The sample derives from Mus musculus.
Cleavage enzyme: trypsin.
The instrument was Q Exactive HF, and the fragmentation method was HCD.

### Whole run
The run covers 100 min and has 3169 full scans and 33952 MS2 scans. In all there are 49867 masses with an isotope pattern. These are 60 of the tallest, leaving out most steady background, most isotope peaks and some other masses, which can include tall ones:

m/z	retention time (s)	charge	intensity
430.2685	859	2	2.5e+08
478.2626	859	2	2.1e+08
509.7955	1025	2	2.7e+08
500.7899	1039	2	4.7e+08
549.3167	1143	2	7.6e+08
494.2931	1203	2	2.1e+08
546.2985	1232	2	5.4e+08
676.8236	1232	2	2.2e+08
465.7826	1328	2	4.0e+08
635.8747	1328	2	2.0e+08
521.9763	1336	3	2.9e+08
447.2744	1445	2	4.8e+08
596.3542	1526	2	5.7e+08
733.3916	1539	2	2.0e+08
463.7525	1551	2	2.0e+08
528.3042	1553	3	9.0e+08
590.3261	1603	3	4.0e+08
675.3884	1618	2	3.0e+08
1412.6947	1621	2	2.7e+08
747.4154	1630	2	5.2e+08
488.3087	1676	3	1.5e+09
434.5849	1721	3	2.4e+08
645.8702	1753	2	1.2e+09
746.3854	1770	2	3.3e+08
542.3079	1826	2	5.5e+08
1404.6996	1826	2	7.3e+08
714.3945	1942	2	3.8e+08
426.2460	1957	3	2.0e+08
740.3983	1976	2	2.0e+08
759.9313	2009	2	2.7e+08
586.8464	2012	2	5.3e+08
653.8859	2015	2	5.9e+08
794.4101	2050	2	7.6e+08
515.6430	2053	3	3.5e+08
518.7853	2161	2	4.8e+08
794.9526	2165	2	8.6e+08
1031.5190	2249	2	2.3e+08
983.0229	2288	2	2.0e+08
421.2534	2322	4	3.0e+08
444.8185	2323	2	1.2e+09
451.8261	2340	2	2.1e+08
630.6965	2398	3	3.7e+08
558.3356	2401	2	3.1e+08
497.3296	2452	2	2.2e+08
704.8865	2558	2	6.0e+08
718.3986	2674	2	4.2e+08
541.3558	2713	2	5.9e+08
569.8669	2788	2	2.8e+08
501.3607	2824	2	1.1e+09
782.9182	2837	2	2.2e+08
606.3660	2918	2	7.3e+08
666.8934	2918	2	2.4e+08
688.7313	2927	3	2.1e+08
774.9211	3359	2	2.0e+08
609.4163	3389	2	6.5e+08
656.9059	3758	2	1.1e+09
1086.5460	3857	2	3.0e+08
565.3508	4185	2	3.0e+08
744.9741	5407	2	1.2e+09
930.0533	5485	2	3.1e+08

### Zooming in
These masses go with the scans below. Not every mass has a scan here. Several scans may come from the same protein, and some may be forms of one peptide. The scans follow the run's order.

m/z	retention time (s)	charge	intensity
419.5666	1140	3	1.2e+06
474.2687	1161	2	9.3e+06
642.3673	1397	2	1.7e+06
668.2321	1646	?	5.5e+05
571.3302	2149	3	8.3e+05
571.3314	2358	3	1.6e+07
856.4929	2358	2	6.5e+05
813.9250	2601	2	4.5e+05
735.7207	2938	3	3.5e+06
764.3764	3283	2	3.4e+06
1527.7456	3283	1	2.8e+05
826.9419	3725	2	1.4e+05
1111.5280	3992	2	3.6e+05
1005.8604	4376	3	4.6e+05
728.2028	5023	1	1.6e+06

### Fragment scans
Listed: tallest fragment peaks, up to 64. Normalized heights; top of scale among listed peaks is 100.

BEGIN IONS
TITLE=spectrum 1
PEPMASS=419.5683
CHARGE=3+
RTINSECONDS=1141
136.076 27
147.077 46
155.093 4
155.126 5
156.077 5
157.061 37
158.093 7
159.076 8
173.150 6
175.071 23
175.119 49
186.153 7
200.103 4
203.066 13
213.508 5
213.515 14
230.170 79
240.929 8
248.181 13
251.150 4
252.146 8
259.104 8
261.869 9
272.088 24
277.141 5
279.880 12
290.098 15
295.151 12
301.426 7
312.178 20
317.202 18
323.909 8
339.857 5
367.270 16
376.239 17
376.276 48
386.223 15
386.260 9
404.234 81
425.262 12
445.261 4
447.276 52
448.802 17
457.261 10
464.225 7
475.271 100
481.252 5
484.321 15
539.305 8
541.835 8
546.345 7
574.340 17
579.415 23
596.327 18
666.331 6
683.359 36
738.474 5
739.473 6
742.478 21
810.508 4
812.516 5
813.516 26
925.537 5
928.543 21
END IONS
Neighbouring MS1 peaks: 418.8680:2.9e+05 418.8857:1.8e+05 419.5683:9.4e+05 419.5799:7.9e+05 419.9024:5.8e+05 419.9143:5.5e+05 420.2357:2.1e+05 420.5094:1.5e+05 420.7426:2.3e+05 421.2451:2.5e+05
Candidate peptides:
* [+229.1629]-SSAVSGNLHR (very strong, 99%)
From: Plakophilin-2 (Pkp2, Q9CQ73)
Ions assigned: y1 = 175.119, y2 = 312.178, y3 = 425.262, y4 = 539.305, y5 = 596.327, y6 = 683.359, b1 = 317.202, b2 = 404.234, b3 = 475.271, b4 = 574.340, y1-NH3 = 158.093, y2-NH3 = 295.151, y6-NH3 = 666.331, b2-H2O = 386.223, b3-H2O = 457.261, a2 = 376.239, a3 = 447.276, a4 = 546.345, int. SA = 159.076, int. LH = 251.150, int. SGN = 259.104, intact tag = 230.170

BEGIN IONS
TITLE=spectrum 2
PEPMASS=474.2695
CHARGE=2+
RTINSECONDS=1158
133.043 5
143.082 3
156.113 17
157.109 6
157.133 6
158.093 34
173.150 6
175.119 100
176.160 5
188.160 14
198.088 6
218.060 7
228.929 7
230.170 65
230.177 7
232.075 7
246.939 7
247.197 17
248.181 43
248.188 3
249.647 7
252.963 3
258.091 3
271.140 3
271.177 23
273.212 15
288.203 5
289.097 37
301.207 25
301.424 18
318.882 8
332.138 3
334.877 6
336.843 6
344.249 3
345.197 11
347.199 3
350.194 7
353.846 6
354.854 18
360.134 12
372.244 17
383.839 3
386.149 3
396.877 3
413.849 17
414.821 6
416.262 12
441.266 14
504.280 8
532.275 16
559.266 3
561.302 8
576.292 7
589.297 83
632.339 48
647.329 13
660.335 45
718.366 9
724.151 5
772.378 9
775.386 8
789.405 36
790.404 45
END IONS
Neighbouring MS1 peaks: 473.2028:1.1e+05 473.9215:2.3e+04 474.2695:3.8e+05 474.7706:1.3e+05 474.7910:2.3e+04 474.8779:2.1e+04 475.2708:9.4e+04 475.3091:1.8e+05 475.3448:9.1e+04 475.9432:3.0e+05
Candidate peptides:
* [+229.1629]-AAC[+57.0215]GALR (very strong, 99%)
From: Plakophilin-2 (Pkp2, Q9CQ73)
Ions assigned: y1 = 175.119, y2 = 288.203, y4 = 416.262, y5 = 576.292, y6 = 647.329, b1 = 301.207, b2 = 372.244, b3 = 532.275, b4 = 589.297, b5 = 660.335, y1-H2O = 157.109, y1-NH3 = 158.093, y2-NH3 = 271.177, y5-NH3 = 559.266, a1 = 273.212, a2 = 344.249, a3 = 504.280, a4 = 561.302, a5 = 632.339, int. C[+57.0215]G = 218.060, int. AC[+57.0215] = 232.075, int. AC[+57.0215]G = 289.097, int. AC[+57.0215]GA = 360.134, imm(C(cam)) = 133.043, intact tag = 230.170

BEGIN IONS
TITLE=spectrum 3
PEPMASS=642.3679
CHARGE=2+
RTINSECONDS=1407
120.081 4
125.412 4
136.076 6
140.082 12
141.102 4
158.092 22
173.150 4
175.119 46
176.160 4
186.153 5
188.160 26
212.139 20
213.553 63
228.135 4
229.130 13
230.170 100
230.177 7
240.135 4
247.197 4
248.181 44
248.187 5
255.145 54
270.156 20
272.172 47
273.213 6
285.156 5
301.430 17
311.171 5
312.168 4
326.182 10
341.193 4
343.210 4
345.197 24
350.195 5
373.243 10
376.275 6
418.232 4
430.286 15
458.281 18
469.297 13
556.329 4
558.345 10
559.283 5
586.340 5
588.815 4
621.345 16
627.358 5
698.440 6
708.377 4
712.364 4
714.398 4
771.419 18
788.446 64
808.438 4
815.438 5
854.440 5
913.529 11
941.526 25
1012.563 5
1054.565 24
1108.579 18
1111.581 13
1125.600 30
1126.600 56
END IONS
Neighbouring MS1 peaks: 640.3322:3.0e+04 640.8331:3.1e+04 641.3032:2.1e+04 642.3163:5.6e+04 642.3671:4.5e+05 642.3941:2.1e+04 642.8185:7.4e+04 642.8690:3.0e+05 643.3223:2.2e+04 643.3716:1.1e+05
Candidate peptides:
* [+229.1629]-GVAEAGRAAPR (moderate, 70%)
From: Uncharacterized protein (A130051J06Rik, Q8CAU1), if the peptide is right
Ions assigned: y1 = 175.119, y2 = 272.172, y3 = 343.210, b4 = 586.340, b6 = 714.398, b9 = 1012.563, y1-NH3 = 158.092, y2-NH3 = 255.145, y3-NH3 = 326.182, y7-NH3^2 = 341.193, a4 = 558.345, int. AAP = 240.135, intact tag = 230.170

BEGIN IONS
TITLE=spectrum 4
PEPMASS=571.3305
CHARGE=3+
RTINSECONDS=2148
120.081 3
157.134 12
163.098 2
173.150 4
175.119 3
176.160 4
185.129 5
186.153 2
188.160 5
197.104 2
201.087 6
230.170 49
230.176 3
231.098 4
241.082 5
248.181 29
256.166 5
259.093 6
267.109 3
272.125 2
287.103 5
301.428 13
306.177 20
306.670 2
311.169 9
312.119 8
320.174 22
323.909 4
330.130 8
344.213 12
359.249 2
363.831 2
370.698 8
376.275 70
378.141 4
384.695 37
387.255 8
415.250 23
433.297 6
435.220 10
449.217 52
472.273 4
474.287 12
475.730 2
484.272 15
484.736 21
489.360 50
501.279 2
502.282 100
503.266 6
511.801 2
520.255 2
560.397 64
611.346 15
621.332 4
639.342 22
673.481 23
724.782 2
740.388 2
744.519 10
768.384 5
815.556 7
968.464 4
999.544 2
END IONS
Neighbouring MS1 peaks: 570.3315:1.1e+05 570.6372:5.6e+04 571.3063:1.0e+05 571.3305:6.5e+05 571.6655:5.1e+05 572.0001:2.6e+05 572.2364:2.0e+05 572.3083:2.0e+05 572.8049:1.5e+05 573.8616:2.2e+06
Candidate peptides:
* [+229.1629]-NASHEQ[+0.9840]AAIALK[+229.1629] (very strong, 99%)
From: Disks large homolog 4 (Dlg4, Q62108)
Ions assigned: y1 = 376.275, y2 = 489.360, y3 = 560.397, y4 = 673.481, y5 = 744.519, y6 = 815.556, b1 = 344.213, b2 = 415.250, b3 = 502.282, b4 = 639.342, b4^2 = 320.174, b5 = 768.384, b5^2 = 384.695, b6^2 = 449.217, b7 = 968.464, b7^2 = 484.736, b8^2 = 520.255, y1-NH3 = 359.249, b3-H2O = 484.272, b4-H2O = 621.332, b4-H2O^2 = 311.169, b7-H2O^2 = 475.730, a2 = 387.255, a3 = 474.287, a4 = 611.346, a5 = 740.388, int. AI-CO = 157.134, int. AI = 185.129, int. Q[+0.9840]A = 201.087, int. EQ[+0.9840]-CO = 231.098, int. EQ[+0.9840]-H2O = 241.082, int. AAI = 256.166, int. EQ[+0.9840] = 259.093, int. HE = 267.109, int. Q[+0.9840]AA = 272.125, int. EQ[+0.9840]A-H2O = 312.119, int. EQ[+0.9840]A = 330.130, intact tag = 230.170

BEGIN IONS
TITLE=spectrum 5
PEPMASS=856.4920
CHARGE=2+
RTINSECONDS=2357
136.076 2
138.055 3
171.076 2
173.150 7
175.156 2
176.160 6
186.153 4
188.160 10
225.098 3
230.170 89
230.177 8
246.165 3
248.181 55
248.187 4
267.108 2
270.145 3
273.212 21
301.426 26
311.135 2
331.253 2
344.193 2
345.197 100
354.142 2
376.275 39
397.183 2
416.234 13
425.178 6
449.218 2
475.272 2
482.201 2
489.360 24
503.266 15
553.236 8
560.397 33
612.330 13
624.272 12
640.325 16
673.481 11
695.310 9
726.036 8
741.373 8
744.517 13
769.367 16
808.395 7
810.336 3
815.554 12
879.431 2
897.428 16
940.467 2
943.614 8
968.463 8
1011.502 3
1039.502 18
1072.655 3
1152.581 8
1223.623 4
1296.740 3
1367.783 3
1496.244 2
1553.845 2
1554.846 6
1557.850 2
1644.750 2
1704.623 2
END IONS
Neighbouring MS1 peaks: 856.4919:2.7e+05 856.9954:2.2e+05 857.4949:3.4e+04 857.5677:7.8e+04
The same neutral mass as scan 4, in a different charge state, but 3 min later. A modification may sit on another residue here, which would move the fragments between the two sites. Recurring here: scan 4's b6^2, b7, y1, y2, y3, y4, y5 and y6.
Candidate peptides:
* [+229.1629]-N[+0.9840]ASHEQAAIALK[+229.1629] (very strong, 99%)
From: Disks large homolog 4 (Dlg4, Q62108)
Ions assigned: y1 = 376.275, y2 = 489.360, y3 = 560.397, y4 = 673.481, y5 = 744.517, y6 = 815.554, y7 = 943.614, y8 = 1072.655, y10 = 1296.740, y11 = 1367.783, b1 = 345.197, b2 = 416.234, b3 = 503.266, b4 = 640.325, b5 = 769.367, b6 = 897.428, b6^2 = 449.218, b7 = 968.463, b8 = 1039.502, b9 = 1152.581, b10 = 1223.623, a3 = 475.272, a4 = 612.330, a5 = 741.373, a7 = 940.467, a8 = 1011.502, int. SH = 225.098, int. HE = 267.108, int. SHE = 354.142, int. ASHE = 425.178, int. SHEQ = 482.201, intact tag = 230.170

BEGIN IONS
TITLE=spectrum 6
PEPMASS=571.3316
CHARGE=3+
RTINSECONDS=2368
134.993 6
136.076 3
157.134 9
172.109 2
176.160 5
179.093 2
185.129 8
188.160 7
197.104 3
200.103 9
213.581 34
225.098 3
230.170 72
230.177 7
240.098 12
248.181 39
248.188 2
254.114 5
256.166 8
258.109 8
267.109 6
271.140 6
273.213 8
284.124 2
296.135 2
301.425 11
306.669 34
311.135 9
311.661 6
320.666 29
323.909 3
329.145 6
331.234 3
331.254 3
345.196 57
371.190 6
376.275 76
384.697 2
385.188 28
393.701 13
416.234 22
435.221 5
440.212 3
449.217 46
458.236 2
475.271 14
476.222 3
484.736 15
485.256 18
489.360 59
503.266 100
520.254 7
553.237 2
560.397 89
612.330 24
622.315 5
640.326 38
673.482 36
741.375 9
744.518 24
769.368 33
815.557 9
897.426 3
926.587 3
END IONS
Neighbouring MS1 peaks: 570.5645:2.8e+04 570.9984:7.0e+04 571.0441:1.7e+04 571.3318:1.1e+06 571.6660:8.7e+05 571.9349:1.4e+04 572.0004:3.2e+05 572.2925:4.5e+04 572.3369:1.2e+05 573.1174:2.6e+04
The same precursor as scan 4, but 4 min later. A modification may sit on another residue here, which would move the fragments between the two sites. The peaks in common include that scan's b7^2, b8^2, y1, y2, y3, y4, y5 and y6.
Candidate peptides:
* [+229.1629]-N[+0.9840]ASHEQAAIALK[+229.1629] (very strong, 99%)
From: Disks large homolog 4 (Dlg4, Q62108)
Ions assigned: y1 = 376.275, y2 = 489.360, y3 = 560.397, y4 = 673.482, y5 = 744.518, y6 = 815.557, b1 = 345.196, b2 = 416.234, b3 = 503.266, b4 = 640.326, b4^2 = 320.666, b5 = 769.368, b5^2 = 385.188, b6 = 897.426, b6^2 = 449.217, b7^2 = 484.736, b8^2 = 520.254, y7-NH3 = 926.587, b3-H2O = 485.256, b4-H2O = 622.315, b4-H2O^2 = 311.661, b6-H2O^2 = 440.212, b7-NH3^2 = 476.222, a3 = 475.271, a4 = 612.330, a5 = 741.375, int. AI-CO = 157.134, int. QA-CO = 172.109, int. AI = 185.129, int. SH-CO = 197.104, int. QA = 200.103, int. SH = 225.098, int. EQ-H2O = 240.098, int. AAI = 256.166, int. EQ = 258.109, int. HE = 267.109, int. QAA = 271.140, int. ASH = 296.135, int. EQA-H2O = 311.135, int. EQA = 329.145, intact tag = 230.170

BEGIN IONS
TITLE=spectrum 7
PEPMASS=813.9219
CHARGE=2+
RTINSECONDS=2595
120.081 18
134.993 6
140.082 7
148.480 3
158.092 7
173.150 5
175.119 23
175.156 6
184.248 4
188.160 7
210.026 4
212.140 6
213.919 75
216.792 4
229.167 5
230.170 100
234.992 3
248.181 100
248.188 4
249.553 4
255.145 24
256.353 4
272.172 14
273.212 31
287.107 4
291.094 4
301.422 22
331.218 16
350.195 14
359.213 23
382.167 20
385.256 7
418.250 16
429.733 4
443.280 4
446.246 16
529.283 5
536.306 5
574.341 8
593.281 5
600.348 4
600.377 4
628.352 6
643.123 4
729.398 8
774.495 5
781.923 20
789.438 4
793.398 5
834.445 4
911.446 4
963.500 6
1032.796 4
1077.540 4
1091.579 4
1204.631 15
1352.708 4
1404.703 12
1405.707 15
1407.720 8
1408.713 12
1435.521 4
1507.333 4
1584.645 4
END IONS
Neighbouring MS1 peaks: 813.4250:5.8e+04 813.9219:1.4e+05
Candidate peptides:
* [+229.1629]-ESM[+15.9949]VTFSNTLPR (very strong, 99%)
From: Phospholipid phosphatase-related protein type 4 (Plppr4, Q7TME0)
Ions assigned: y1 = 175.119, y2 = 272.172, y3 = 385.256, y5 = 600.348, y7 = 834.445, b1 = 359.213, b2 = 446.246, b3 = 593.281, b5 = 793.398, y1-NH3 = 158.092, y2-NH3 = 255.145, y11-CH4SO = 1204.631, b3-CH4SO = 529.283, b4-CH4SO = 628.352, b5-CH4SO = 729.398, b7-CH4SO = 963.500, b8-CH4SO = 1077.540, a1 = 331.218, a2 = 418.250, precursor-CH4SO^2 = 781.923, imm(F) = 120.081, intact tag = 230.170

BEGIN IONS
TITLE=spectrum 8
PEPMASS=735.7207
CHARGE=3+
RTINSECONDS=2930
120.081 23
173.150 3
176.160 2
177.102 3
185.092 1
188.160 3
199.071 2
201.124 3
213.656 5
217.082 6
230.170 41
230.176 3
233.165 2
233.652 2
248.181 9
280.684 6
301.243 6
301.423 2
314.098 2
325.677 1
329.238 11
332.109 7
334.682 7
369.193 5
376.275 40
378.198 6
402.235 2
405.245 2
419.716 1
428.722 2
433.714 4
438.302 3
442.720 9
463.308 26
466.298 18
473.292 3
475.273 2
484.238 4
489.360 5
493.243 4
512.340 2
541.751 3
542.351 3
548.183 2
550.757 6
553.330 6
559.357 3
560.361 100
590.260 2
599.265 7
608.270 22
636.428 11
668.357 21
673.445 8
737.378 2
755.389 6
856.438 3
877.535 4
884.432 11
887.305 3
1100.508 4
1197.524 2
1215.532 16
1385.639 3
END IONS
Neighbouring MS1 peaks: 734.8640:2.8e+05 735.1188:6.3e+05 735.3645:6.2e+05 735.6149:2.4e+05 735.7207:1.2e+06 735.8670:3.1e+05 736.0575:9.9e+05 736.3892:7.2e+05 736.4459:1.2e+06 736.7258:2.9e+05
Candidate peptides:
* [+229.1629]-VHSDSETDDIGFIPSK[+229.1629] (very strong, 99%)
From: Disks large homolog 4 (Dlg4, Q62108)
Ions assigned: y1 = 376.275, y2 = 463.308, y3 = 560.361, y3^2 = 280.684, y4 = 673.445, y6 = 877.535, b1 = 329.238, b2 = 466.298, b2^2 = 233.652, b3 = 553.330, b4 = 668.357, b4^2 = 334.682, b5 = 755.389, b5^2 = 378.198, b6 = 884.432, b6^2 = 442.720, b7^2 = 493.243, b8 = 1100.508, b8^2 = 550.757, b9 = 1215.532, b9^2 = 608.270, b11 = 1385.639, y3-H2O = 542.351, b4-H2O^2 = 325.677, b5-H2O = 737.378, b5-H2O^2 = 369.193, b6-H2O^2 = 433.714, b7-H2O^2 = 484.238, b8-H2O^2 = 541.751, b9-H2O = 1197.524, b9-H2O^2 = 599.265, a1 = 301.243, a2 = 438.302, a6 = 856.438, int. PS = 185.092, int. SE-H2O = 199.071, int. SE = 217.082, int. DSE-H2O = 314.098, int. DSE = 332.109, imm(F) = 120.081, intact tag = 230.170

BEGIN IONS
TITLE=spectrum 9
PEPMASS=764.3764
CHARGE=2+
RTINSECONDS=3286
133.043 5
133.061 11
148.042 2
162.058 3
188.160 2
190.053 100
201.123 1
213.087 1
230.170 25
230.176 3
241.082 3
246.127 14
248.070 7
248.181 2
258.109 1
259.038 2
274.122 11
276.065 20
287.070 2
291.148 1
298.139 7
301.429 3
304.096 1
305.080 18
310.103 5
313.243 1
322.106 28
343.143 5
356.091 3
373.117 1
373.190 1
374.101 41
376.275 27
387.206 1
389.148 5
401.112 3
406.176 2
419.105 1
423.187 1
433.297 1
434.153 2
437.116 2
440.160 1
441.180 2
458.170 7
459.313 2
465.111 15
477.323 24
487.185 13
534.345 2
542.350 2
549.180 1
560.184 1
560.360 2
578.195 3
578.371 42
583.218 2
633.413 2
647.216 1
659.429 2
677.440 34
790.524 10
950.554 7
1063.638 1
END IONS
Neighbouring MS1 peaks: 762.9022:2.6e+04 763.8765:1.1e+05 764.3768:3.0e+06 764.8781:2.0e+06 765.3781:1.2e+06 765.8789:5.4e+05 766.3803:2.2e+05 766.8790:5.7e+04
Candidate peptides:
* [+42.0106]-M[+15.9949]DC[+57.0215]LC[+57.0215]IVTTK[+229.1629] (very strong, 99%)
From: Disks large homolog 4 (Dlg4, Q62108)
Ions assigned: y1 = 376.275, y2 = 477.323, y3 = 578.371, y4 = 677.440, y5 = 790.524, y6 = 950.554, y7 = 1063.638, b1 = 190.053, b2 = 305.080, b3 = 465.111, b4 = 578.195, y2-H2O = 459.313, y3-H2O = 560.360, y4-H2O = 659.429, b2-CH4SO = 241.082, b2-H2O = 287.070, b3-CH4SO = 401.112, b4-H2O = 560.184, a1 = 162.058, a3 = 437.116, int. VT = 201.123, int. C[+57.0215]L-CO = 246.127, int. DC[+57.0215]-CO = 248.070, int. C[+57.0215]L = 274.122, int. DC[+57.0215] = 276.065, int. C[+57.0215]IV = 373.190, int. LC[+57.0215]I = 387.206, int. DC[+57.0215]L = 389.148, int. C[+57.0215]LC[+57.0215] = 434.153, int. DC[+57.0215]LC[+57.0215] = 549.180, imm(C(cam)) = 133.043, intact tag = 230.170

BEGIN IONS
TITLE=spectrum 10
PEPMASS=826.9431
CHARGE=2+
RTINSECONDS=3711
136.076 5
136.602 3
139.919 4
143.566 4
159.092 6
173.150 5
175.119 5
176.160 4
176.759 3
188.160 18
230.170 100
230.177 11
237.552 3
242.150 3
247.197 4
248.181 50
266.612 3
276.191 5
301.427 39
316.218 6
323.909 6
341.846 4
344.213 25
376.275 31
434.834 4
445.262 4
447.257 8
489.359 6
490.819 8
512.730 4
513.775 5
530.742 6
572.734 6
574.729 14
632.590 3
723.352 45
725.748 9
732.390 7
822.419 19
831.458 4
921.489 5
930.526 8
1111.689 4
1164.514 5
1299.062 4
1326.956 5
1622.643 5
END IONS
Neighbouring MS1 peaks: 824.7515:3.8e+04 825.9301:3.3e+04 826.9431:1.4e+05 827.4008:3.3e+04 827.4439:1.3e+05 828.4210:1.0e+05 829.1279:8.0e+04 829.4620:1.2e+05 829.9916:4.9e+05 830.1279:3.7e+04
Candidate peptides:
* [+229.1629]-NTYDVVY[+79.9663]LK[+229.1629] (very strong, 99%)
From: Disks large homolog 4 (Dlg4, Q62108)
Ions assigned: y1 = 376.275, y2 = 489.359, y3 = 732.390, y4 = 831.458, y5 = 930.526, b1 = 344.213, b2 = 445.262, b4 = 723.352, b5 = 822.419, b6 = 921.489, b7 = 1164.514, a1 = 316.218, imm(Y) = 136.076, intact tag = 230.170

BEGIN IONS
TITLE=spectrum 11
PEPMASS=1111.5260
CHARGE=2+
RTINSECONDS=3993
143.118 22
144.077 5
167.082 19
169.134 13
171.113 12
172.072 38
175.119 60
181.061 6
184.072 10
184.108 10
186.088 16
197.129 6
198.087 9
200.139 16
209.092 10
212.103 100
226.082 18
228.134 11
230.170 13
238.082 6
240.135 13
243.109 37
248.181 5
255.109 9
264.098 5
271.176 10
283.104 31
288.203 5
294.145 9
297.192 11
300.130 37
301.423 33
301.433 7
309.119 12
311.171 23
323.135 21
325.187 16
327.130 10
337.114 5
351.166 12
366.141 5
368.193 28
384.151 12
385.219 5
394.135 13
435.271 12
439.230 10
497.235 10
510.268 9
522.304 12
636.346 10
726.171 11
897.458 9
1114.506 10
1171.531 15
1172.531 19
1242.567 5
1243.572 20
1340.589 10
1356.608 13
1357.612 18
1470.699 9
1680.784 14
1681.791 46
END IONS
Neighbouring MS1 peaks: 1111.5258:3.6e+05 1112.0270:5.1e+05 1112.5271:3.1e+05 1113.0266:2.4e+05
Candidate peptides:
* NGAGLEPNINAGGC[+57.0215]NFNSFLR (very strong, 99%)
From: Phospholipid phosphatase-related protein type 4 (Plppr4, Q7TME0)
Ions assigned: y1 = 175.119, y2 = 288.203, y3 = 435.271, y4 = 522.304, y5 = 636.346, y7 = 897.458, y9 = 1114.506, y10 = 1171.531, y11 = 1242.567, y12 = 1356.608, y15 = 1680.784, b2 = 172.072, b3 = 243.109, b4 = 300.130, y2-NH3 = 271.176, b3-NH3 = 226.082, b4-NH3 = 283.104, a2 = 144.077, int. GAG = 186.088, int. PNI = 325.187, int. PNIN = 439.230, int. PNINA = 510.268, y10 isotope = 1172.531, y12 isotope = 1357.612

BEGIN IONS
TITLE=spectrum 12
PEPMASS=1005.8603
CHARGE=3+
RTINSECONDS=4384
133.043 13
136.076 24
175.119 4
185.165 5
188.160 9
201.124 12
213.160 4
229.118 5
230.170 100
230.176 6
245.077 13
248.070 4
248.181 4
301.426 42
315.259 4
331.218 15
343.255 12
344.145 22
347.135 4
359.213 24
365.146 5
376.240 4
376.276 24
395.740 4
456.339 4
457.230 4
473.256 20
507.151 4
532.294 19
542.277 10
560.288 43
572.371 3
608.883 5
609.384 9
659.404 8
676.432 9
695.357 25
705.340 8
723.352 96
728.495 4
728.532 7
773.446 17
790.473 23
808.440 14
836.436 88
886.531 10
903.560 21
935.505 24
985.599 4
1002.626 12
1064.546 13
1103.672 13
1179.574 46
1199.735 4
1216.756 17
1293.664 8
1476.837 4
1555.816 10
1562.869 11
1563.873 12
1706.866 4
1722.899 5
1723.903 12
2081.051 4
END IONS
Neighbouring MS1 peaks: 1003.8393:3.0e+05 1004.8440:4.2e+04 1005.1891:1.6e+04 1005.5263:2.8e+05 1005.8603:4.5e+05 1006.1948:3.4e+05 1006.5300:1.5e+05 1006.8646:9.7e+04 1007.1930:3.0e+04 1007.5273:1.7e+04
Candidate peptides:
* [+229.1629]-ENSYIVEDIC[+57.0215]SGSDLTVINSGRK[+229.1629] picked at isotope +1 (very strong, 99%)
From: Phospholipid phosphatase-related protein type 4 (Plppr4, Q7TME0)
Ions assigned: y1 = 376.276, y4 = 676.432, y5 = 790.473, y5^2 = 395.740, y6 = 903.560, y7 = 1002.626, y8 = 1103.672, y9 = 1216.756, y9^2 = 608.883, y13 = 1562.869, y14 = 1722.899, b1 = 359.213, b2 = 473.256, b3 = 560.288, b4 = 723.352, b5 = 836.436, b6 = 935.505, b7 = 1064.546, b8 = 1179.574, y3-NH3 = 572.371, y4-NH3 = 659.404, y5-NH3 = 773.446, y6-NH3 = 886.531, y7-NH3 = 985.599, y9-NH3 = 1199.735, b3-H2O = 542.277, b4-H2O = 705.340, a1 = 331.218, a3 = 532.294, a4 = 695.357, a5 = 808.440, int. IV-CO = 185.165, int. TV = 201.124, int. IV = 213.160, int. VE = 229.118, int. ED = 245.077, int. C[+57.0215]S = 248.070, int. VED = 344.145, int. NSY-H2O = 347.135, int. NSY = 365.146, int. IVED = 457.230, imm(C(cam)) = 133.043, imm(Y) = 136.076, intact tag = 230.170, y9^2 isotope = 609.384, y13 isotope = 1563.873, y14 isotope = 1723.903

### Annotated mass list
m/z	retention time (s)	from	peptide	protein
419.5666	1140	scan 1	[+229.1629]-SSAVSGNLHR	Pkp2
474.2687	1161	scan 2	[+229.1629]-AAC[+57.0215]GALR	Pkp2
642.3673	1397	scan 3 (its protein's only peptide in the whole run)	[+229.1629]-GVAEAGRAAPR (uncertain)	Uncharacterized protein (Q8CAU1), if the peptide is right (rests on one peptide)
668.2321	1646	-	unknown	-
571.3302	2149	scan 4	[+229.1629]-NASHEQ[+0.9840]AAIALK[+229.1629]	Dlg4
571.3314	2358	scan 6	[+229.1629]-N[+0.9840]ASHEQAAIALK[+229.1629]	Dlg4
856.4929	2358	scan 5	[+229.1629]-N[+0.9840]ASHEQAAIALK[+229.1629]	Dlg4
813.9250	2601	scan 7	[+229.1629]-ESM[+15.9949]VTFSNTLPR	Plppr4
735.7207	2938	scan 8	[+229.1629]-VHSDSETDDIGFIPSK[+229.1629]	Dlg4
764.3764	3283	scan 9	[+42.0106]-M[+15.9949]DC[+57.0215]LC[+57.0215]IVTTK[+229.1629]	Dlg4
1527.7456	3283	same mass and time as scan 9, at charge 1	[+42.0106]-M[+15.9949]DC[+57.0215]LC[+57.0215]IVTTK[+229.1629]	Dlg4
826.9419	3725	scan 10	[+229.1629]-NTYDVVY[+79.9663]LK[+229.1629]	Dlg4
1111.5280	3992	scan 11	NGAGLEPNINAGGC[+57.0215]NFNSFLR	Plppr4
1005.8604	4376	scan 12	[+229.1629]-ENSYIVEDIC[+57.0215]SGSDLTVINSGRK[+229.1629] picked at isotope +1	Plppr4
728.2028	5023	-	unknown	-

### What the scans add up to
- Scans 1 and 2: 2 peptides of Plakophilin-2 (Pkp2, Q9CQ73). These scans cover residues 70-79 and 372-378 of its 795 residues.
- Scans 4, 5, 6, 8, 9 and 10: 4 peptides of Disks large homolog 4 (Dlg4, Q62108). These scans cover residues 1-10, 234-242, 369-380 and 476-491 of its 724 residues.
- Scans 7, 11 and 12: 3 peptides of Phospholipid phosphatase-related protein type 4 (Plppr4, Q7TME0). These scans cover residues 154-174, 225-247 and 409-420 of its 766 residues.